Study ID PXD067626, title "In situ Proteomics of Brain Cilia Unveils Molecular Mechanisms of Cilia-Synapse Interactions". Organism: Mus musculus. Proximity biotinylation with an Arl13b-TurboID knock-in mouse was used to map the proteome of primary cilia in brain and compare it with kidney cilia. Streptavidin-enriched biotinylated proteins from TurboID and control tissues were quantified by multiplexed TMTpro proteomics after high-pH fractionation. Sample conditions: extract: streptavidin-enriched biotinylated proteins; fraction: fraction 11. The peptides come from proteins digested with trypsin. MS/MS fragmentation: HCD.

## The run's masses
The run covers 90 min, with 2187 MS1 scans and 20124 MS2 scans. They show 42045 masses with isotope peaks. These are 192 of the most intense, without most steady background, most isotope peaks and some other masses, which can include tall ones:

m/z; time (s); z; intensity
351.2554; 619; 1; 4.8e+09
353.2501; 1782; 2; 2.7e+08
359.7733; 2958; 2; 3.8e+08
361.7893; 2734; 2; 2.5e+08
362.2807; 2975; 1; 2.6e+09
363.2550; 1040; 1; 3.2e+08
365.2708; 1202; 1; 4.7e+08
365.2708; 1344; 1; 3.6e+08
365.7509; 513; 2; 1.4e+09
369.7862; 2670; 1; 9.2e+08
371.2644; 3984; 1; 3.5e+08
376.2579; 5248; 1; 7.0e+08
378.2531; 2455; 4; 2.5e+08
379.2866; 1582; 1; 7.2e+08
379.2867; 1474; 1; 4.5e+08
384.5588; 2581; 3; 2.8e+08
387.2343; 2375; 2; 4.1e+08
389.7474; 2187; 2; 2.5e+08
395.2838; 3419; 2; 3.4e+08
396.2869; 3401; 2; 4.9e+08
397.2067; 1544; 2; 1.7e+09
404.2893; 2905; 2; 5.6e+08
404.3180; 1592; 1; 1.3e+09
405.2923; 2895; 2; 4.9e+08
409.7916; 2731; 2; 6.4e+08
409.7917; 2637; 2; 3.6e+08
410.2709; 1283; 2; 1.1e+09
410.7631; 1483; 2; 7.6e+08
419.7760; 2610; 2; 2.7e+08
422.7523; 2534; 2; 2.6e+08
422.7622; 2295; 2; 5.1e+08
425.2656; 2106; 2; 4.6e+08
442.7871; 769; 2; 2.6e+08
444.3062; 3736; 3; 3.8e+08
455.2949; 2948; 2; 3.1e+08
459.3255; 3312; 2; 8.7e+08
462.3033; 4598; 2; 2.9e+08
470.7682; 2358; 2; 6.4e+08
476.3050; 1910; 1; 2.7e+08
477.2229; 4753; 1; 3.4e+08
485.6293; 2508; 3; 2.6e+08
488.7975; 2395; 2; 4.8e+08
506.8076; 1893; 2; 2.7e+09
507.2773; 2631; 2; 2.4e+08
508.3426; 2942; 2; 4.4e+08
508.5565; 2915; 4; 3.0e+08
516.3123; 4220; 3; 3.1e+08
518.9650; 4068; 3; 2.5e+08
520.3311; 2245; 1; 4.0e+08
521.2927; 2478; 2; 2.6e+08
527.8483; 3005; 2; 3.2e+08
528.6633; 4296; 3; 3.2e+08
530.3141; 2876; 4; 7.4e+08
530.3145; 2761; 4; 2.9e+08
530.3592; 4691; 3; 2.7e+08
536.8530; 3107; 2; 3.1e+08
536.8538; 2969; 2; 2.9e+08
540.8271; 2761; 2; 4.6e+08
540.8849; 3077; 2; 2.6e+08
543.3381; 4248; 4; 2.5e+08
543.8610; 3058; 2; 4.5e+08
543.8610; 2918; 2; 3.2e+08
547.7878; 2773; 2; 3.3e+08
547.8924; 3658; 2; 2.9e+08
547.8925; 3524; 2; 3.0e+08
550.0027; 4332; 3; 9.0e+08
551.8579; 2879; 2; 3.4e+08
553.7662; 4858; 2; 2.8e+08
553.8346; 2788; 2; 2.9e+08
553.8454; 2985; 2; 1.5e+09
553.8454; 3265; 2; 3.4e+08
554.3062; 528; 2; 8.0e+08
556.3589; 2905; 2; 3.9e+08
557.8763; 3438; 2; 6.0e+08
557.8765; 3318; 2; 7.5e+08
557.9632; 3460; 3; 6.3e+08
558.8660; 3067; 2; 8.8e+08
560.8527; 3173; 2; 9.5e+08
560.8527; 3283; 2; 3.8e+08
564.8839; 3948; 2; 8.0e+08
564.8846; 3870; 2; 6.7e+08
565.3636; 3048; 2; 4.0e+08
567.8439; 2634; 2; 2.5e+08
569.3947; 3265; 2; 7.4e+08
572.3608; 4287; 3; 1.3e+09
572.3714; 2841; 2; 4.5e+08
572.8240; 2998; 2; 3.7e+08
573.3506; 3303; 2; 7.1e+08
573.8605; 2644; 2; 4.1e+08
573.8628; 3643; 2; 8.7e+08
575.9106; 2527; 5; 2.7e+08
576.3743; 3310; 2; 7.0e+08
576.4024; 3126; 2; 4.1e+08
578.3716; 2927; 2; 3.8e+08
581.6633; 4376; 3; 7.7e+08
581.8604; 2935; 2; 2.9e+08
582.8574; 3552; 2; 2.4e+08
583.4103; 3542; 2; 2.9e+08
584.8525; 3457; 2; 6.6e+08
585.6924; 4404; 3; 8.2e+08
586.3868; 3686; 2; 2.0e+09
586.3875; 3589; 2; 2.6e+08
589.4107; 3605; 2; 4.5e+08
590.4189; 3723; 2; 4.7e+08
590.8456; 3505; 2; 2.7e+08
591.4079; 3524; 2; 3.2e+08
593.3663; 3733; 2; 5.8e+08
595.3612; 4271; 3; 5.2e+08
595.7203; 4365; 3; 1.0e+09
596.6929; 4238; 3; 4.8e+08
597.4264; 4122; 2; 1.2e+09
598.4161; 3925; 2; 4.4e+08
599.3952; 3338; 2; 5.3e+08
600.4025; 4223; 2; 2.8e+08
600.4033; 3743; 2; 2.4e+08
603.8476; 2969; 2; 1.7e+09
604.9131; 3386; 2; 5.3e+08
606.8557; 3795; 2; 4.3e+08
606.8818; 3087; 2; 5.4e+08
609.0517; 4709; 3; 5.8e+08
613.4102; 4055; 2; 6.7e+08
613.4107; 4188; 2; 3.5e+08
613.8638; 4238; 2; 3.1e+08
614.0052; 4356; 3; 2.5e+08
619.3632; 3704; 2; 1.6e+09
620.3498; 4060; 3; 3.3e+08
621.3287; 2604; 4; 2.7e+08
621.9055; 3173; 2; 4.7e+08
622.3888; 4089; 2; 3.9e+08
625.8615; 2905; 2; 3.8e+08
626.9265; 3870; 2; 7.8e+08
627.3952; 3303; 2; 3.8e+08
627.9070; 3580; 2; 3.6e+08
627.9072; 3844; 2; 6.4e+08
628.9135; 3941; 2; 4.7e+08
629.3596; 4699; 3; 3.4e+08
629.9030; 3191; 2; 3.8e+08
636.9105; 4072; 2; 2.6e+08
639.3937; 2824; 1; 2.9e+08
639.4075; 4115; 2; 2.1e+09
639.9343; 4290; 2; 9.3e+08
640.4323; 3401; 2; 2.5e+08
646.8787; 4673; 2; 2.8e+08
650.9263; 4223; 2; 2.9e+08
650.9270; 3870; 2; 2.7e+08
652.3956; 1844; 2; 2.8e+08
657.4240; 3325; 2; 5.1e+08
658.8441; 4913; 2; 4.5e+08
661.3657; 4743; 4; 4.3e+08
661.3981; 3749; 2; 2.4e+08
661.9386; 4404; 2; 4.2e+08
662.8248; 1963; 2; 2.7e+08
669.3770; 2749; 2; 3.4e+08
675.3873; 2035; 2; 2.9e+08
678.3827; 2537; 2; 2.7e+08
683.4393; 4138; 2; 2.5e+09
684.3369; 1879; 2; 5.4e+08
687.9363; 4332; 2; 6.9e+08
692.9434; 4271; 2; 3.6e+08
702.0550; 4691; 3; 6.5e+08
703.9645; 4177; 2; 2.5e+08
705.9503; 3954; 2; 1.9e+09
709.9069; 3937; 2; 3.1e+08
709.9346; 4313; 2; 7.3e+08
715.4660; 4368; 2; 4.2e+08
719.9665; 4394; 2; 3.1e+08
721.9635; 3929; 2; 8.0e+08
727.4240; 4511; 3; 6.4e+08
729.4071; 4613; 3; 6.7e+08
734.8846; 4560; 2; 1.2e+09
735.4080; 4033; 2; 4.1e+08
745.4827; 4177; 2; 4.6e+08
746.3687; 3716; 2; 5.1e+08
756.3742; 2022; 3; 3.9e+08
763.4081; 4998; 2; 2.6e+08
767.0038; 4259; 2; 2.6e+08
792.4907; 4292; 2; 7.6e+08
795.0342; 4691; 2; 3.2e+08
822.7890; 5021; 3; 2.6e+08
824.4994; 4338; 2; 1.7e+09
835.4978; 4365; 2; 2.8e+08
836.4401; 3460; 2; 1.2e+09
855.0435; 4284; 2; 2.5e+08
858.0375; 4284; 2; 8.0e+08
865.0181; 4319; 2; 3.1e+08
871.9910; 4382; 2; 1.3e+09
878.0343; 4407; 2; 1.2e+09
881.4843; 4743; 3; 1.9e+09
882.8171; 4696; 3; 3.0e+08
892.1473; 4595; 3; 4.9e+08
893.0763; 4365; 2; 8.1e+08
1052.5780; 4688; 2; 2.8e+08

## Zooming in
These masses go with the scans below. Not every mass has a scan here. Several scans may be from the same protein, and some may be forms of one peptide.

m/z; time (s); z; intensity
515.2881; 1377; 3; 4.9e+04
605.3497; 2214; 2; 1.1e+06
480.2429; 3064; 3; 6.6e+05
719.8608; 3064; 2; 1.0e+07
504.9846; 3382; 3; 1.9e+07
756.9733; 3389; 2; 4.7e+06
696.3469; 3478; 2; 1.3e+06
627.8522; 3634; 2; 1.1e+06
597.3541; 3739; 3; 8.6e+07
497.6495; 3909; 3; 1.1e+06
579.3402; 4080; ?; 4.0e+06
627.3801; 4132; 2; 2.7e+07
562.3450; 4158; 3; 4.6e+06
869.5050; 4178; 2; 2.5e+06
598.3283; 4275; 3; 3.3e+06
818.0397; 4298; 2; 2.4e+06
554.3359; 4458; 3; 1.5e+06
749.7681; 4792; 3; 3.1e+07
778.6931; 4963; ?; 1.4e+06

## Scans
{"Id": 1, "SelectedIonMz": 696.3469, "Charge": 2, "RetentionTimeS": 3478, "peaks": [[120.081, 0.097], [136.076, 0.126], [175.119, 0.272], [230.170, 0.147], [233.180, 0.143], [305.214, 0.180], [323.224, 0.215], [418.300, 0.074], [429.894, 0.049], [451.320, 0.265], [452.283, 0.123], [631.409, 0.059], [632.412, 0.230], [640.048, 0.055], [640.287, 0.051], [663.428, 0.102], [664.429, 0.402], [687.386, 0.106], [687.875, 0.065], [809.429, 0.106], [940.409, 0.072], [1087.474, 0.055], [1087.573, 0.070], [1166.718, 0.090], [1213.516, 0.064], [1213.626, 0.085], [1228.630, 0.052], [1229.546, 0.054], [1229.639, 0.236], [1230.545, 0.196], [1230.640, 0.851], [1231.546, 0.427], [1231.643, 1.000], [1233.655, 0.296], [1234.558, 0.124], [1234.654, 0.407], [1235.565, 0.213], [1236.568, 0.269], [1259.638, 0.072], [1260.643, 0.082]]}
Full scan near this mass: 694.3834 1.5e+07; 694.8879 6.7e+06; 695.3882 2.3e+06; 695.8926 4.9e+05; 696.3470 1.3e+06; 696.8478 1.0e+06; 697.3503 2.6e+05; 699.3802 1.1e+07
Peak labels:
y(1)	175.119
cleaved tag	305.214
immonium Y	136.076
b(1)	452.283
b(4)	809.429
immonium F	120.081
y(7)	940.409
y(5)	640.287
Top hit: [TMTpro]-FWNGMYNR [0.90]
Source protein: Phosphatidylinositol-3-phosphate phosphatase MTMR7 (Mtmr7, Q9Z2C9)

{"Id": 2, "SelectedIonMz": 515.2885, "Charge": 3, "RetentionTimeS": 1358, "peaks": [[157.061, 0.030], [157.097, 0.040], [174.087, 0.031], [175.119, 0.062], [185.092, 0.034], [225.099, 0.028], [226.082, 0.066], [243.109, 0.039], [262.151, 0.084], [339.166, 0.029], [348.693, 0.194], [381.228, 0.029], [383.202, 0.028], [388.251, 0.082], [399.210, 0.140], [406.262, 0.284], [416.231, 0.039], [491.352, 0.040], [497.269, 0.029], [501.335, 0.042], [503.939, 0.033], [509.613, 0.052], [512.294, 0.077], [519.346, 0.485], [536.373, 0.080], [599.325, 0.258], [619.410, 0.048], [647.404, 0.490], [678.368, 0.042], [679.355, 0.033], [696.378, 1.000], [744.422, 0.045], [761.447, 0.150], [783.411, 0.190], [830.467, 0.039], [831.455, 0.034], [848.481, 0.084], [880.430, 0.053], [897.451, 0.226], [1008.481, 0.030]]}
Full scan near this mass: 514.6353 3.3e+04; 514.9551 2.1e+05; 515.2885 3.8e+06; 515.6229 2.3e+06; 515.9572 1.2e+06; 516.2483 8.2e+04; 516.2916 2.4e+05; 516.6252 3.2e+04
Peak labels:
y(6)	696.378
b(3)	647.404
b(2)	519.346
b(1)	406.262
y(5)	599.325
y(8)	897.451
y(6)^2	348.693
y(7)	783.411
b(4)	761.447
y(3)	399.210
y(2)	262.151
b(5)	848.481
y(4)	512.294
y(1)	175.119
y(8)-NH3	880.430
p-NH3^3	509.613
a(3)	619.410
b(4)-NH3	744.422
b(2)-H2O	501.335
y(6)-H2O	678.368
int. SP-CO	157.097
a(2)	491.352
b(5)-H2O	830.467
int. QN	243.109
b(5)-NH3	831.455
int. SP	185.092
y(6)-NH3	679.355
y(9)-NH3	1008.481
y(7)-H2O^2	383.202
int. HS	225.099
Top hit: [TMTpro]-TLQNSPSLHSR [0.99]
Source protein: Peroxisomal membrane protein PEX16 (Pex16, Q91XC9)

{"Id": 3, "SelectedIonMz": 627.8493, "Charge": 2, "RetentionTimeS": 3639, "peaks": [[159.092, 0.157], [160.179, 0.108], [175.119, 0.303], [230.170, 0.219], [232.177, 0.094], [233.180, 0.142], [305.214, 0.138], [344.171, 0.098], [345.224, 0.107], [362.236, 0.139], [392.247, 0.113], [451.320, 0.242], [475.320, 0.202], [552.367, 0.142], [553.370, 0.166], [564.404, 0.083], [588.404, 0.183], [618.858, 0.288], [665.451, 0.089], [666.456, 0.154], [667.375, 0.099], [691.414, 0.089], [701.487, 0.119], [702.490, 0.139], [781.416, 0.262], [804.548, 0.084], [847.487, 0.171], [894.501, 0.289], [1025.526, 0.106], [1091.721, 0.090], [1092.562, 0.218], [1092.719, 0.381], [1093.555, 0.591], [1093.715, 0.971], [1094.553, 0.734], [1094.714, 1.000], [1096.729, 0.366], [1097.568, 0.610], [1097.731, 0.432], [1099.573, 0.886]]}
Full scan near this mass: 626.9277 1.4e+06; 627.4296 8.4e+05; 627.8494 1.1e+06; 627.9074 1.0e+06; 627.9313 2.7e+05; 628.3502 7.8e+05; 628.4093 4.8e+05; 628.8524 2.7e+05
Peak labels:
y(1)	175.119
b(5)	894.501
b(4)	781.416
immonium W	159.092
cleaved tag	305.214
b(1)	392.247
b(3)	667.375
y(2)-NH3	344.171
Top hit: [TMTpro]-SFQNLWR [0.90]
Source protein: Predicted gene, 56451 (Gm56451, A0A338P6I9)

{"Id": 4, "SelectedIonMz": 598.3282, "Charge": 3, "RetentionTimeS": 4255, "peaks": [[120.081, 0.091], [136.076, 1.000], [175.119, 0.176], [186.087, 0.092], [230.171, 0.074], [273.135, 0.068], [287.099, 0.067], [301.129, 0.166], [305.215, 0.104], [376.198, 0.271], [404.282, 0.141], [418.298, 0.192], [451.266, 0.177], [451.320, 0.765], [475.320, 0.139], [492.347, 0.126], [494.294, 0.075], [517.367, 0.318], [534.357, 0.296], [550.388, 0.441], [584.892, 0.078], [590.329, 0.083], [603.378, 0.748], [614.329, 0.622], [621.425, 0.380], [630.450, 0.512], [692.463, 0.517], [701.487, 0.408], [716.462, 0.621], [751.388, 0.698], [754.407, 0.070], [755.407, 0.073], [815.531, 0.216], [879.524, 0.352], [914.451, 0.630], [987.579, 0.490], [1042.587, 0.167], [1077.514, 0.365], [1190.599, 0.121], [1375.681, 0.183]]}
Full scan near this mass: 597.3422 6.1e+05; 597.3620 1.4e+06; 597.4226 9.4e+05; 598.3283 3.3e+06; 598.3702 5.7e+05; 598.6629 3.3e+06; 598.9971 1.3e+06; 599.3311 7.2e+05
Peak labels:
immonium Y	136.076
b(3)	603.378
y(5)	751.388
y(6)	914.451
y(4)	614.329
b(4)	716.462
y(7)	1077.514
b(5)	879.524
y(5)^2	376.198
b(1)	418.298
y(10)	1375.681
y(3)	451.266
y(1)	175.119
b(6)	1042.587
int. YH	301.129
b(2)	475.320
y(8)	1190.599
cleaved tag	305.215
int. GQ	186.087
b(7)^2	590.329
int. YH-CO	273.135
Top hit: [TMTpro]-IGQLYYHYYLR [0.99]
Source protein: Protein SCAI (Scai, Q8C8N2)

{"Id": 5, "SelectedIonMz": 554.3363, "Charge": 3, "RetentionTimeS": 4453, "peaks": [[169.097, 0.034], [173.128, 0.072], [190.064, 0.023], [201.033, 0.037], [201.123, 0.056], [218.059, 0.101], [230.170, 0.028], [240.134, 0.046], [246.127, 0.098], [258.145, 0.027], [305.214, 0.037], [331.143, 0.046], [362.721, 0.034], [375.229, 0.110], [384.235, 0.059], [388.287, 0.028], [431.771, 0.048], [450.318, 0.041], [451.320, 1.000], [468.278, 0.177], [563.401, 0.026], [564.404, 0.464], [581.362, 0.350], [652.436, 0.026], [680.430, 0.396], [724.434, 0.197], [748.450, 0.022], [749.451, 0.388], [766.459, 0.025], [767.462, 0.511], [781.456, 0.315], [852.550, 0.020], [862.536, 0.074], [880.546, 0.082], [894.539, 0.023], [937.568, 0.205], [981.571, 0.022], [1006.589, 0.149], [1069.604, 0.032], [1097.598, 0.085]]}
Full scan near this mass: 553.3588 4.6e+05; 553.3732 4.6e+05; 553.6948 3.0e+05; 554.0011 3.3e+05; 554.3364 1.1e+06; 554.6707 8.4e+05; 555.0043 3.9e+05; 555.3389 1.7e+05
Peak labels:
y(1)	451.320
b(4)	767.462
y(2)	564.404
b(3)	680.430
b(4)-H2O	749.451
b(2)	581.362
y(4)	781.456
b(6)	937.568
y(3)	724.434
b(1)	468.278
int. GC[Carbamidomethyl]	218.059
b(7)	1097.598
b(5)	880.546
b(5)-H2O	862.536
int. SL-CO	173.128
int. SL	201.123
int. SLG-H2O	240.134
int. LGC[Carbamidomethyl]	331.143
cleaved tag	305.214
y(3)^2	362.721
a(7)	1069.604
int. SLG	258.145
a(3)	652.436
y(5)	894.539
int. GC[Carbamidomethyl]-CO	190.064
y(6)	981.571
a(5)	852.550
Top hit: [TMTpro]-YLVSLGC[Carbamidomethyl]IK[TMTpro] [0.99]
Source protein: Importin subunit alpha-7 (Kpna6, O35345)

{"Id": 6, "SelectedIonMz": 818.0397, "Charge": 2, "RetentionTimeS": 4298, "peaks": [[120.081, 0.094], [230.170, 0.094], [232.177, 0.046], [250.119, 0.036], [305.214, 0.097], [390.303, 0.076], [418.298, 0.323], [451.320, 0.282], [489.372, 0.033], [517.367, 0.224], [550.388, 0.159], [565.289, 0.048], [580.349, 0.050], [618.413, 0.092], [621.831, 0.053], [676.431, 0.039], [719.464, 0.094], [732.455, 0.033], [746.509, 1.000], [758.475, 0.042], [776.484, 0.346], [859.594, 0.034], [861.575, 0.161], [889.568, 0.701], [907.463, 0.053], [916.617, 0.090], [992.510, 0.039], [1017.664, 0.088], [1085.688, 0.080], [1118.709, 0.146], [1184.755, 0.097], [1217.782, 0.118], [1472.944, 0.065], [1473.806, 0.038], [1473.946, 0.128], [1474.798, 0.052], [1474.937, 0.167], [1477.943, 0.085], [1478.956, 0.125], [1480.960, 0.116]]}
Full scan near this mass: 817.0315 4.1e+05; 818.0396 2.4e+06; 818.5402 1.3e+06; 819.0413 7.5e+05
Peak labels:
y(4)	746.509
b(6)	889.568
b(5)	776.484
b(1)	418.298
y(1)	451.320
b(2)	517.367
a(6)	861.575
y(2)	550.388
y(8)	1118.709
y(9)	1217.782
b(9)	1184.755
cleaved tag	305.214
b(4)	719.464
b(3)	618.413
y(6)	916.617
y(7)	1017.664
b(8)	1085.688
a(1)	390.303
b(5)-H2O	758.475
y(5)	859.594
a(2)	489.372
Top hit: [TMTpro]-LVTTGIPVVK[TMTpro] [0.99]
Source protein: Bridge-like lipid transfer protein family member 2 (Bltp2, Q5SYL3)

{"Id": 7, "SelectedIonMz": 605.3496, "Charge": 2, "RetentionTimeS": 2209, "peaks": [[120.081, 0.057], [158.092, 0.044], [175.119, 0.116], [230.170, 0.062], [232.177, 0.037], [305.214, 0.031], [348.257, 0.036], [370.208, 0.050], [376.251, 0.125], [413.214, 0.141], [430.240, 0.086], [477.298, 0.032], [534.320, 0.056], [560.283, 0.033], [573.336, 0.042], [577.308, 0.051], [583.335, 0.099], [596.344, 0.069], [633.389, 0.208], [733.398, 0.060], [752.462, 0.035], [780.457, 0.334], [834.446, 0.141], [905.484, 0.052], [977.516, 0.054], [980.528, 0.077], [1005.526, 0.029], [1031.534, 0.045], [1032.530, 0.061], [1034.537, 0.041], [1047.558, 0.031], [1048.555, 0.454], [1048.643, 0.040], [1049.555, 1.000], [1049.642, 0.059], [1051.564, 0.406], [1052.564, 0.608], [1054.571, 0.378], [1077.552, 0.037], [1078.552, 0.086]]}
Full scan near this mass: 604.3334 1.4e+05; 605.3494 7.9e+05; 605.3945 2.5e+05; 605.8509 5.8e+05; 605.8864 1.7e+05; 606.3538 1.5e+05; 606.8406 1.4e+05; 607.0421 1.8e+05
Peak labels:
b(5)	780.457
b(4)	633.389
y(8)	834.446
y(4)-NH3	413.214
b(1)	376.251
y(1)	175.119
y(4)	430.240
p-H2O^2	596.344
y(7)	733.398
immonium F	120.081
b(3)	534.320
y(5)	577.308
y(1)-NH3	158.092
a(1)	348.257
a(5)	752.462
y(5)-NH3	560.283
b(2)	477.298
cleaved tag	305.214
Top hit: [TMTpro]-ATGVFPTGR [0.99]
Source protein: Protein SCAI (Scai, Q8C8N2)

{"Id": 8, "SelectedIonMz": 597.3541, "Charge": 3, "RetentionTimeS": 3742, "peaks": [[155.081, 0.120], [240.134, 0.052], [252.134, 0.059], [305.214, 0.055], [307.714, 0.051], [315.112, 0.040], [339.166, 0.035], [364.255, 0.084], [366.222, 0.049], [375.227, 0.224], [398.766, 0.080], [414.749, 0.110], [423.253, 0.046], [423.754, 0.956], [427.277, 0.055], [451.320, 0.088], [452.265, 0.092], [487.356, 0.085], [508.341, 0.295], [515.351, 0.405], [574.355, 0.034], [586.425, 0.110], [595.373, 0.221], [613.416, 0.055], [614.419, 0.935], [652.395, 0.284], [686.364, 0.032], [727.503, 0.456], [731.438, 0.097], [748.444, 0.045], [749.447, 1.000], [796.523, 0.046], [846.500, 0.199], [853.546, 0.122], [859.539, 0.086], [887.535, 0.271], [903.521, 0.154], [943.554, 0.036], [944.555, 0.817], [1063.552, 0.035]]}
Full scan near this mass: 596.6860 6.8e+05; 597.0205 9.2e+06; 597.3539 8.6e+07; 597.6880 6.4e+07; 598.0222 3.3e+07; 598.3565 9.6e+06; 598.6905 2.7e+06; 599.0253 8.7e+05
Peak labels: none made
Top hit: unknown

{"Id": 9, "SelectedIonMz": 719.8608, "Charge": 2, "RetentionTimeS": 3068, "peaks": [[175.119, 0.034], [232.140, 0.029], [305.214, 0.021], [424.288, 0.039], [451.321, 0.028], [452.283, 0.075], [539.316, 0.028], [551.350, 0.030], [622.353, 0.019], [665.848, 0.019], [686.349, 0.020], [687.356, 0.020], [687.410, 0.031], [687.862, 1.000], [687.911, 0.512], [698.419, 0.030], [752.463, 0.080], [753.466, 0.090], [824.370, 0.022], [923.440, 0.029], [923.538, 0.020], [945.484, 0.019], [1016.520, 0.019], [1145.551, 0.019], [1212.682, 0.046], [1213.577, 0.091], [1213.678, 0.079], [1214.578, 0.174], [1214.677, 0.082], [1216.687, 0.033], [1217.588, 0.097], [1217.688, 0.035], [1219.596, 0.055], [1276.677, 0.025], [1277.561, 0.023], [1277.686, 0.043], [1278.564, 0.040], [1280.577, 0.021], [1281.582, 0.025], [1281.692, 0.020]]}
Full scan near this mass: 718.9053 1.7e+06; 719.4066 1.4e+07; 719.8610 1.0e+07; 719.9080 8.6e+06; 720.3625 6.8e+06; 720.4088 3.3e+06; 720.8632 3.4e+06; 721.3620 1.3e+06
Peak labels:
p-CH4SO^2	687.862
b(1)	452.283
a(1)	424.288
y(1)	175.119
b(3)	698.419
b(2)	551.350
y(8)-CH4SO	923.440
y(7)-CH4SO	824.370
cleaved tag	305.214
b(5)	945.484
b(6)	1016.520
Top hit: [TMTpro]-FVFC[Carbamidomethyl]SATM[Oxidation]R [0.90]
Source protein: Protein SCAI (Scai, Q8C8N2)

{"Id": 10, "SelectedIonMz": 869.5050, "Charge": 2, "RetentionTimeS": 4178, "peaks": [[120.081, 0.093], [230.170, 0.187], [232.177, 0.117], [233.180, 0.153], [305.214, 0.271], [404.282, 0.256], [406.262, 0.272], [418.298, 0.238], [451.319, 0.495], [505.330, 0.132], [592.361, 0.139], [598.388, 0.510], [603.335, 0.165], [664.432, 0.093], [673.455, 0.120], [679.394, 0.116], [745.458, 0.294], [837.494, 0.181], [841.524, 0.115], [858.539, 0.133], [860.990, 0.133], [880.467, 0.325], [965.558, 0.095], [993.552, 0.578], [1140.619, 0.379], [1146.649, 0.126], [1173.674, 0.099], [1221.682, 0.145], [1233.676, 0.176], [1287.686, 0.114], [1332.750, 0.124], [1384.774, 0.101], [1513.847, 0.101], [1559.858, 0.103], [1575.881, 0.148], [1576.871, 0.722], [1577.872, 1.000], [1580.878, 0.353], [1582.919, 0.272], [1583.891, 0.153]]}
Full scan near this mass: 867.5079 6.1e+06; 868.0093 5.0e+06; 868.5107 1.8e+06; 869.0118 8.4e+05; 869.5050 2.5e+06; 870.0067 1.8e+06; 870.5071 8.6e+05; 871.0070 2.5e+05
Peak labels:
b(7)	993.552
y(2)	598.388
y(1)	451.319
b(8)	1140.619
b(6)	880.467
y(3)	745.458
b(1)	406.262
cleaved tag	305.214
y(8)	1233.676
b(3)	592.361
p-NH3^2	860.990
y(4)	858.539
b(2)	505.330
y(7)	1146.649
y(9)	1332.750
b(4)	679.394
b(9)	1287.686
a(7)	965.558
immonium F	120.081
Top hit: [TMTpro]-TVSSSNLFFK[TMTpro] [0.99]
Source protein: FERM domain-containing protein 5 (Frmd5, Q6P5H6)

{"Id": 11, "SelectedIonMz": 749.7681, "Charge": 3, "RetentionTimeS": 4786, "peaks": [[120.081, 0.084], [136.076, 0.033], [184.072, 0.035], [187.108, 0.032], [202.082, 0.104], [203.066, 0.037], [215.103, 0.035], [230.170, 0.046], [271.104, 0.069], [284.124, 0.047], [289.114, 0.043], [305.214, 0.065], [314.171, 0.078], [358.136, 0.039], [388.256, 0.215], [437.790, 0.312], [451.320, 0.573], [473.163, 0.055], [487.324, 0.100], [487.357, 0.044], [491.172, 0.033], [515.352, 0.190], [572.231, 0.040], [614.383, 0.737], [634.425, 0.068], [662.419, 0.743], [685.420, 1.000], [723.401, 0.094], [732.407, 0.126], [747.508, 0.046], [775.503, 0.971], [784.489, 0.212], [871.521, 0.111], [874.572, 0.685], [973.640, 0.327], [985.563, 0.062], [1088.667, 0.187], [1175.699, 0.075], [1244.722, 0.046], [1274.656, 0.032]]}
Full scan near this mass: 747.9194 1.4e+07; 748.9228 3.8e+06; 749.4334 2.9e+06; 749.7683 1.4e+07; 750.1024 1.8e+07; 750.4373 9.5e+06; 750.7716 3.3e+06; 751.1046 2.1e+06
Peak labels:
y(3)	685.420
b(4)	775.503
b(3)	662.419
y(2)	614.383
b(5)	874.572
y(1)	451.320
b(6)	973.640
y(4)	784.489
b(2)	515.352
b(7)	1088.667
y(5)	871.521
int. SN	202.082
immonium F	120.081
int. VVD	314.171
b(8)	1175.699
int. SSN-H2O	271.104
a(3)	634.425
cleaved tag	305.214
y(6)	985.563
b(9)-H2O	1244.722
a(4)	747.508
a(2)	487.357
int. SSN	289.114
int. DS	203.066
int. SN-H2O	184.072
int. VD	215.103
immonium Y	136.076
int. SV	187.108
y(9)	1274.656
Top hit: [TMTpro]-PLFIVVDSSNSVAYK[TMTpro] [0.99]
Source protein: Protein SCAI (Scai, Q8C8N2)

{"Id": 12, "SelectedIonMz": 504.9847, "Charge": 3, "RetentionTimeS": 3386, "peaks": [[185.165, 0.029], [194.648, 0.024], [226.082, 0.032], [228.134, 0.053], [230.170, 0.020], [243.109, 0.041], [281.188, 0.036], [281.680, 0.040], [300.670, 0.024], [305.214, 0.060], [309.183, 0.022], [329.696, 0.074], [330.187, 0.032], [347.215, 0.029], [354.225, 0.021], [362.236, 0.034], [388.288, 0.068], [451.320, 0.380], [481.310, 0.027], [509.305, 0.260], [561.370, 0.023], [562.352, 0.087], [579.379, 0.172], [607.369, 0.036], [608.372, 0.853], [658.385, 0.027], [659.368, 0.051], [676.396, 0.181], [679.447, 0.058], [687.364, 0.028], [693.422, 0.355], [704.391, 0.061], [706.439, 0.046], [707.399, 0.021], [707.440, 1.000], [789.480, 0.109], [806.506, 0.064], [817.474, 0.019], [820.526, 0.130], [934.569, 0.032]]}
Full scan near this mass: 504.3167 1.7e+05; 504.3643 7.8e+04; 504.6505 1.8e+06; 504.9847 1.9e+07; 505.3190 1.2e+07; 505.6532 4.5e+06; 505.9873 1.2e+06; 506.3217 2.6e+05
Peak labels:
b(4)	707.440
b(3)	608.372
y(1)	451.320
y(3)	693.422
b(2)	509.305
y(3)-NH3	676.396
y(2)	579.379
b(5)	820.526
y(4)-NH3	789.480
y(2)-NH3	562.352
y(4)	806.506
cleaved tag	305.214
a(4)	679.447
int. IN	228.134
int. NQ	243.109
y(2)-NH3^2	281.680
b(1)	362.236
b(6)	934.569
y(3)^2	347.215
a(2)	481.310
y(2)-H2O	561.370
Top hit: [TMTpro]-GFVVINQK[TMTpro] [0.99]
Source protein: T-complex protein 1 subunit zeta (Cct6a, P80317) (or a close relative)

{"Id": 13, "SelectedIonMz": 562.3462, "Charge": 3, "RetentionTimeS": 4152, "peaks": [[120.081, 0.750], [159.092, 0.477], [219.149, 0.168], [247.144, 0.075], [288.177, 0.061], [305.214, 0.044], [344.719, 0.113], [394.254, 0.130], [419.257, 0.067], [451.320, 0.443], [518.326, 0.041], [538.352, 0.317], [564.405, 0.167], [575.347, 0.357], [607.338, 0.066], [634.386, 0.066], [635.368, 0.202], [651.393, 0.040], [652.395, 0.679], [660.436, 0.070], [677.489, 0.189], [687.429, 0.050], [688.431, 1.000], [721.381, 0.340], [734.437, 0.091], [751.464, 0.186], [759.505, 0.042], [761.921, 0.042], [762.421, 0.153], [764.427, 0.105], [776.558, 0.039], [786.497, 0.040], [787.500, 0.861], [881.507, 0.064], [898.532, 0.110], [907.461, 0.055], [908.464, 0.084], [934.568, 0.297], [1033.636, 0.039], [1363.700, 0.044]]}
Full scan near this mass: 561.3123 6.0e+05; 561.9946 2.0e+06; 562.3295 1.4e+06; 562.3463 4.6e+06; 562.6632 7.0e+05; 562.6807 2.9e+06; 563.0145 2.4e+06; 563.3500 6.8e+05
Peak labels:
b(4)	688.431
b(5)	787.500
immonium F	120.081
y(3)	652.395
y(1)	451.320
b(3)	575.347
y(2)	538.352
b(6)	934.568
y(3)-NH3	635.368
y(4)	751.464
int. VF-CO	219.149
y(5)	898.532
y(4)-NH3	734.437
int. VF	247.144
a(4)	660.436
b(1)	419.257
y(3)-H2O	634.386
y(5)-NH3	881.507
cleaved tag	305.214
a(5)	759.505
b(2)	518.326
b(7)	1033.636
Top hit: [TMTpro]-NVGLVFVNSK[TMTpro] [0.99]
Source protein: Mineralization regulator ANKH (Ankh, Q9JHZ2)

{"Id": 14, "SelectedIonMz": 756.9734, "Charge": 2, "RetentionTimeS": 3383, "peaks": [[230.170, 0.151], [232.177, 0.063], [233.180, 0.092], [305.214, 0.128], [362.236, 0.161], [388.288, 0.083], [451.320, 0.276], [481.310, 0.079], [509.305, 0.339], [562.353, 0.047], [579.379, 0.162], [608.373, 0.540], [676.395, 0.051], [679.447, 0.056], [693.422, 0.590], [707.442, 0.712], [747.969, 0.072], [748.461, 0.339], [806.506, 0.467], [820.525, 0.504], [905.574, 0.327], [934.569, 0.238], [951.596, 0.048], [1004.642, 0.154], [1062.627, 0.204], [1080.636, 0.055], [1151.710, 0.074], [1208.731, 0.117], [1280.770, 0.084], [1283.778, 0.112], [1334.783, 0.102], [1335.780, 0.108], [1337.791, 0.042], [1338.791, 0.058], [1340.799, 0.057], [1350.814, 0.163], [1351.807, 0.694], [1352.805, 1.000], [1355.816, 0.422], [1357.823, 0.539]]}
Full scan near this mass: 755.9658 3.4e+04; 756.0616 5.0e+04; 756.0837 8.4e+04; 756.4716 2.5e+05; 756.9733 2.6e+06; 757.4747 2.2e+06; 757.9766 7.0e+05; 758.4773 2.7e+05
The same neutral mass as scan 12, at another charge and at about the same time. Shared peaks include scan 12's b(3), b(4), b(5), b(6), y(1), y(2), y(3) and y(4).
Peak labels:
b(4)	707.442
y(3)	693.422
b(3)	608.373
b(5)	820.525
y(4)	806.506
b(2)	509.305
p-NH3^2	748.461
y(5)	905.574
y(1)	451.320
b(6)	934.569
b(7)	1062.627
y(2)	579.379
b(1)	362.236
y(6)	1004.642
cleaved tag	305.214
a(2)	481.310
y(7)	1151.710
p-H2O^2	747.969
a(4)	679.447
y(3)-NH3	676.395
y(2)-NH3	562.353
Top hit: [TMTpro]-GFVVINQK[TMTpro] [0.99]
Source protein: T-complex protein 1 subunit zeta (Cct6a, P80317) (or a close relative)

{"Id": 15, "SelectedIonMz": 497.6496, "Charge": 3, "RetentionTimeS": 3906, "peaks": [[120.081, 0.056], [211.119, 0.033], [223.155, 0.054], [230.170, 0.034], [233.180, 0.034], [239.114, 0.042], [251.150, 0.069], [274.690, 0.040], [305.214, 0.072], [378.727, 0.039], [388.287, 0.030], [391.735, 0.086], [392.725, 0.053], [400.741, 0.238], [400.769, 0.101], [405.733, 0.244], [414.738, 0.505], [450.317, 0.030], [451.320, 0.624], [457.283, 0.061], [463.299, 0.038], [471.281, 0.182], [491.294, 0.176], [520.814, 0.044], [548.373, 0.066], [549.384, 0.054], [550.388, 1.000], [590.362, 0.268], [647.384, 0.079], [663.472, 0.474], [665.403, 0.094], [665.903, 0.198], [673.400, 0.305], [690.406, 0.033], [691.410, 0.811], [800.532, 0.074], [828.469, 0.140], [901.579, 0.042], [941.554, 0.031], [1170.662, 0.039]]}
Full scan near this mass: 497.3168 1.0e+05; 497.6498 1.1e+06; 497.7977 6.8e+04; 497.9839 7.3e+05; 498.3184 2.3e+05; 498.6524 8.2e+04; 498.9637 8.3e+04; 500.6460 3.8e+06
Peak labels:
y(2)	550.388
b(3)	691.410
y(1)	451.320
b(4)^2	414.738
y(3)	663.472
b(3)-H2O	673.400
b(2)	590.362
b(4)-H2O^2	405.733
b(5)^2	471.281
b(1)	491.294
b(4)	828.469
y(4)^2	400.769
y(4)	800.532
cleaved tag	305.214
int. HL	251.150
int. HL-CO	223.155
b(6)^2	520.814
int. TH	239.114
y(5)	901.579
a(1)	463.299
int. TH-CO	211.119
b(5)	941.554
Top hit: [TMTpro]-WVTHLVK[TMTpro] [0.99]
Source protein: Rho-associated protein kinase 1 (Rock1, P70335)

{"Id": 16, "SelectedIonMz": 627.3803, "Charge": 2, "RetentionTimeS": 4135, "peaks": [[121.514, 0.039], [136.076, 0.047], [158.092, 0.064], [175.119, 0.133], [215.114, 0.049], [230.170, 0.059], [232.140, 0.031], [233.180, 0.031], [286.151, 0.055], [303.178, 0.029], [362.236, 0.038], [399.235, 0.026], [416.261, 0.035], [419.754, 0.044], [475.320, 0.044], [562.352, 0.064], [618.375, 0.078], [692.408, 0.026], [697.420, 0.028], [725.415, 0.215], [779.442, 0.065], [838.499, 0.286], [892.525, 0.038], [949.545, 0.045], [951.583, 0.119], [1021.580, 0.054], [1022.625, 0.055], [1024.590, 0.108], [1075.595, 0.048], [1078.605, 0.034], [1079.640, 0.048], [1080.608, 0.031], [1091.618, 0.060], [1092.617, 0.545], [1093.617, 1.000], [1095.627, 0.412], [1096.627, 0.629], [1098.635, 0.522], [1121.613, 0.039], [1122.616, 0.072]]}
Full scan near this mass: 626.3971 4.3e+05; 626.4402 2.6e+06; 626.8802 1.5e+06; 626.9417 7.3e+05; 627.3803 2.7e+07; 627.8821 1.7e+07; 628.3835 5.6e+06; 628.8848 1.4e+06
Peak labels:
b(5)	838.499
b(4)	725.415
y(1)	175.119
b(6)	951.583
p-H2O^2	618.375
y(7)	779.442
b(3)	562.352
y(1)-NH3	158.092
y(3)-NH3	286.151
b(7)	1022.625
y(2)-NH3	215.114
b(8)	1079.640
immonium Y	136.076
b(2)	475.320
y(8)	892.525
b(1)	362.236
y(4)	416.261
y(2)	232.140
y(3)	303.178
a(4)	697.420
y(4)-NH3	399.235
y(6)	692.408
Top hit: [TMTpro]-GLSYLLAGR [0.99]
Source protein: Peroxisomal membrane protein PEX16 (Pex16, Q91XC9)

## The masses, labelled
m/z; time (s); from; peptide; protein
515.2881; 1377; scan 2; [TMTpro]-TLQNSPSLHSR; Pex16
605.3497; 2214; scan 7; [TMTpro]-ATGVFPTGR; Scai
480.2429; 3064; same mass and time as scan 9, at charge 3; [TMTpro]-FVFC[Carbamidomethyl]SATM[Oxidation]R; Scai
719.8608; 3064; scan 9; [TMTpro]-FVFC[Carbamidomethyl]SATM[Oxidation]R; Scai
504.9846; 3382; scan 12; [TMTpro]-GFVVINQK[TMTpro]; Cct6a (or a close relative)
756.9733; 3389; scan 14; [TMTpro]-GFVVINQK[TMTpro]; Cct6a (or a close relative)
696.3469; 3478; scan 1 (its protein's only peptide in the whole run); [TMTpro]-FWNGMYNR; Mtmr7 (rests on one peptide)
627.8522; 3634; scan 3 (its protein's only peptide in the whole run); [TMTpro]-SFQNLWR; Predicted gene, 56451 (A0A338P6I9) (rests on one peptide)
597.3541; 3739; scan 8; unknown; -
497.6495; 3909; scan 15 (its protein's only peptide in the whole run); [TMTpro]-WVTHLVK[TMTpro]; Rock1 (rests on one peptide)
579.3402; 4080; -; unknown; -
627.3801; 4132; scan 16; [TMTpro]-GLSYLLAGR; Pex16
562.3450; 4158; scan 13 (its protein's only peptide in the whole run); [TMTpro]-NVGLVFVNSK[TMTpro]; Ankh (rests on one peptide)
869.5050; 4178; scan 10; [TMTpro]-TVSSSNLFFK[TMTpro]; Frmd5
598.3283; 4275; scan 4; [TMTpro]-IGQLYYHYYLR; Scai
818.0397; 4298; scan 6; [TMTpro]-LVTTGIPVVK[TMTpro]; Bltp2
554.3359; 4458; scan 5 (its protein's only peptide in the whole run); [TMTpro]-YLVSLGC[Carbamidomethyl]IK[TMTpro]; Kpna6 (rests on one peptide)
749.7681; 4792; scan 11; [TMTpro]-PLFIVVDSSNSVAYK[TMTpro]; Scai
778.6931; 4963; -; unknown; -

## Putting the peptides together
- Scans 2 and 16: 2 peptides of Peroxisomal membrane protein PEX16 (Pex16, Q91XC9). These scans cover residues 31-39 and 177-187 of its 336 residues.
- Scans 4, 7, 9 and 11: 4 peptides of Protein SCAI (Scai, Q8C8N2). These scans cover residues 130-140, 369-377, 428-442 and 544-552 of its 606 residues.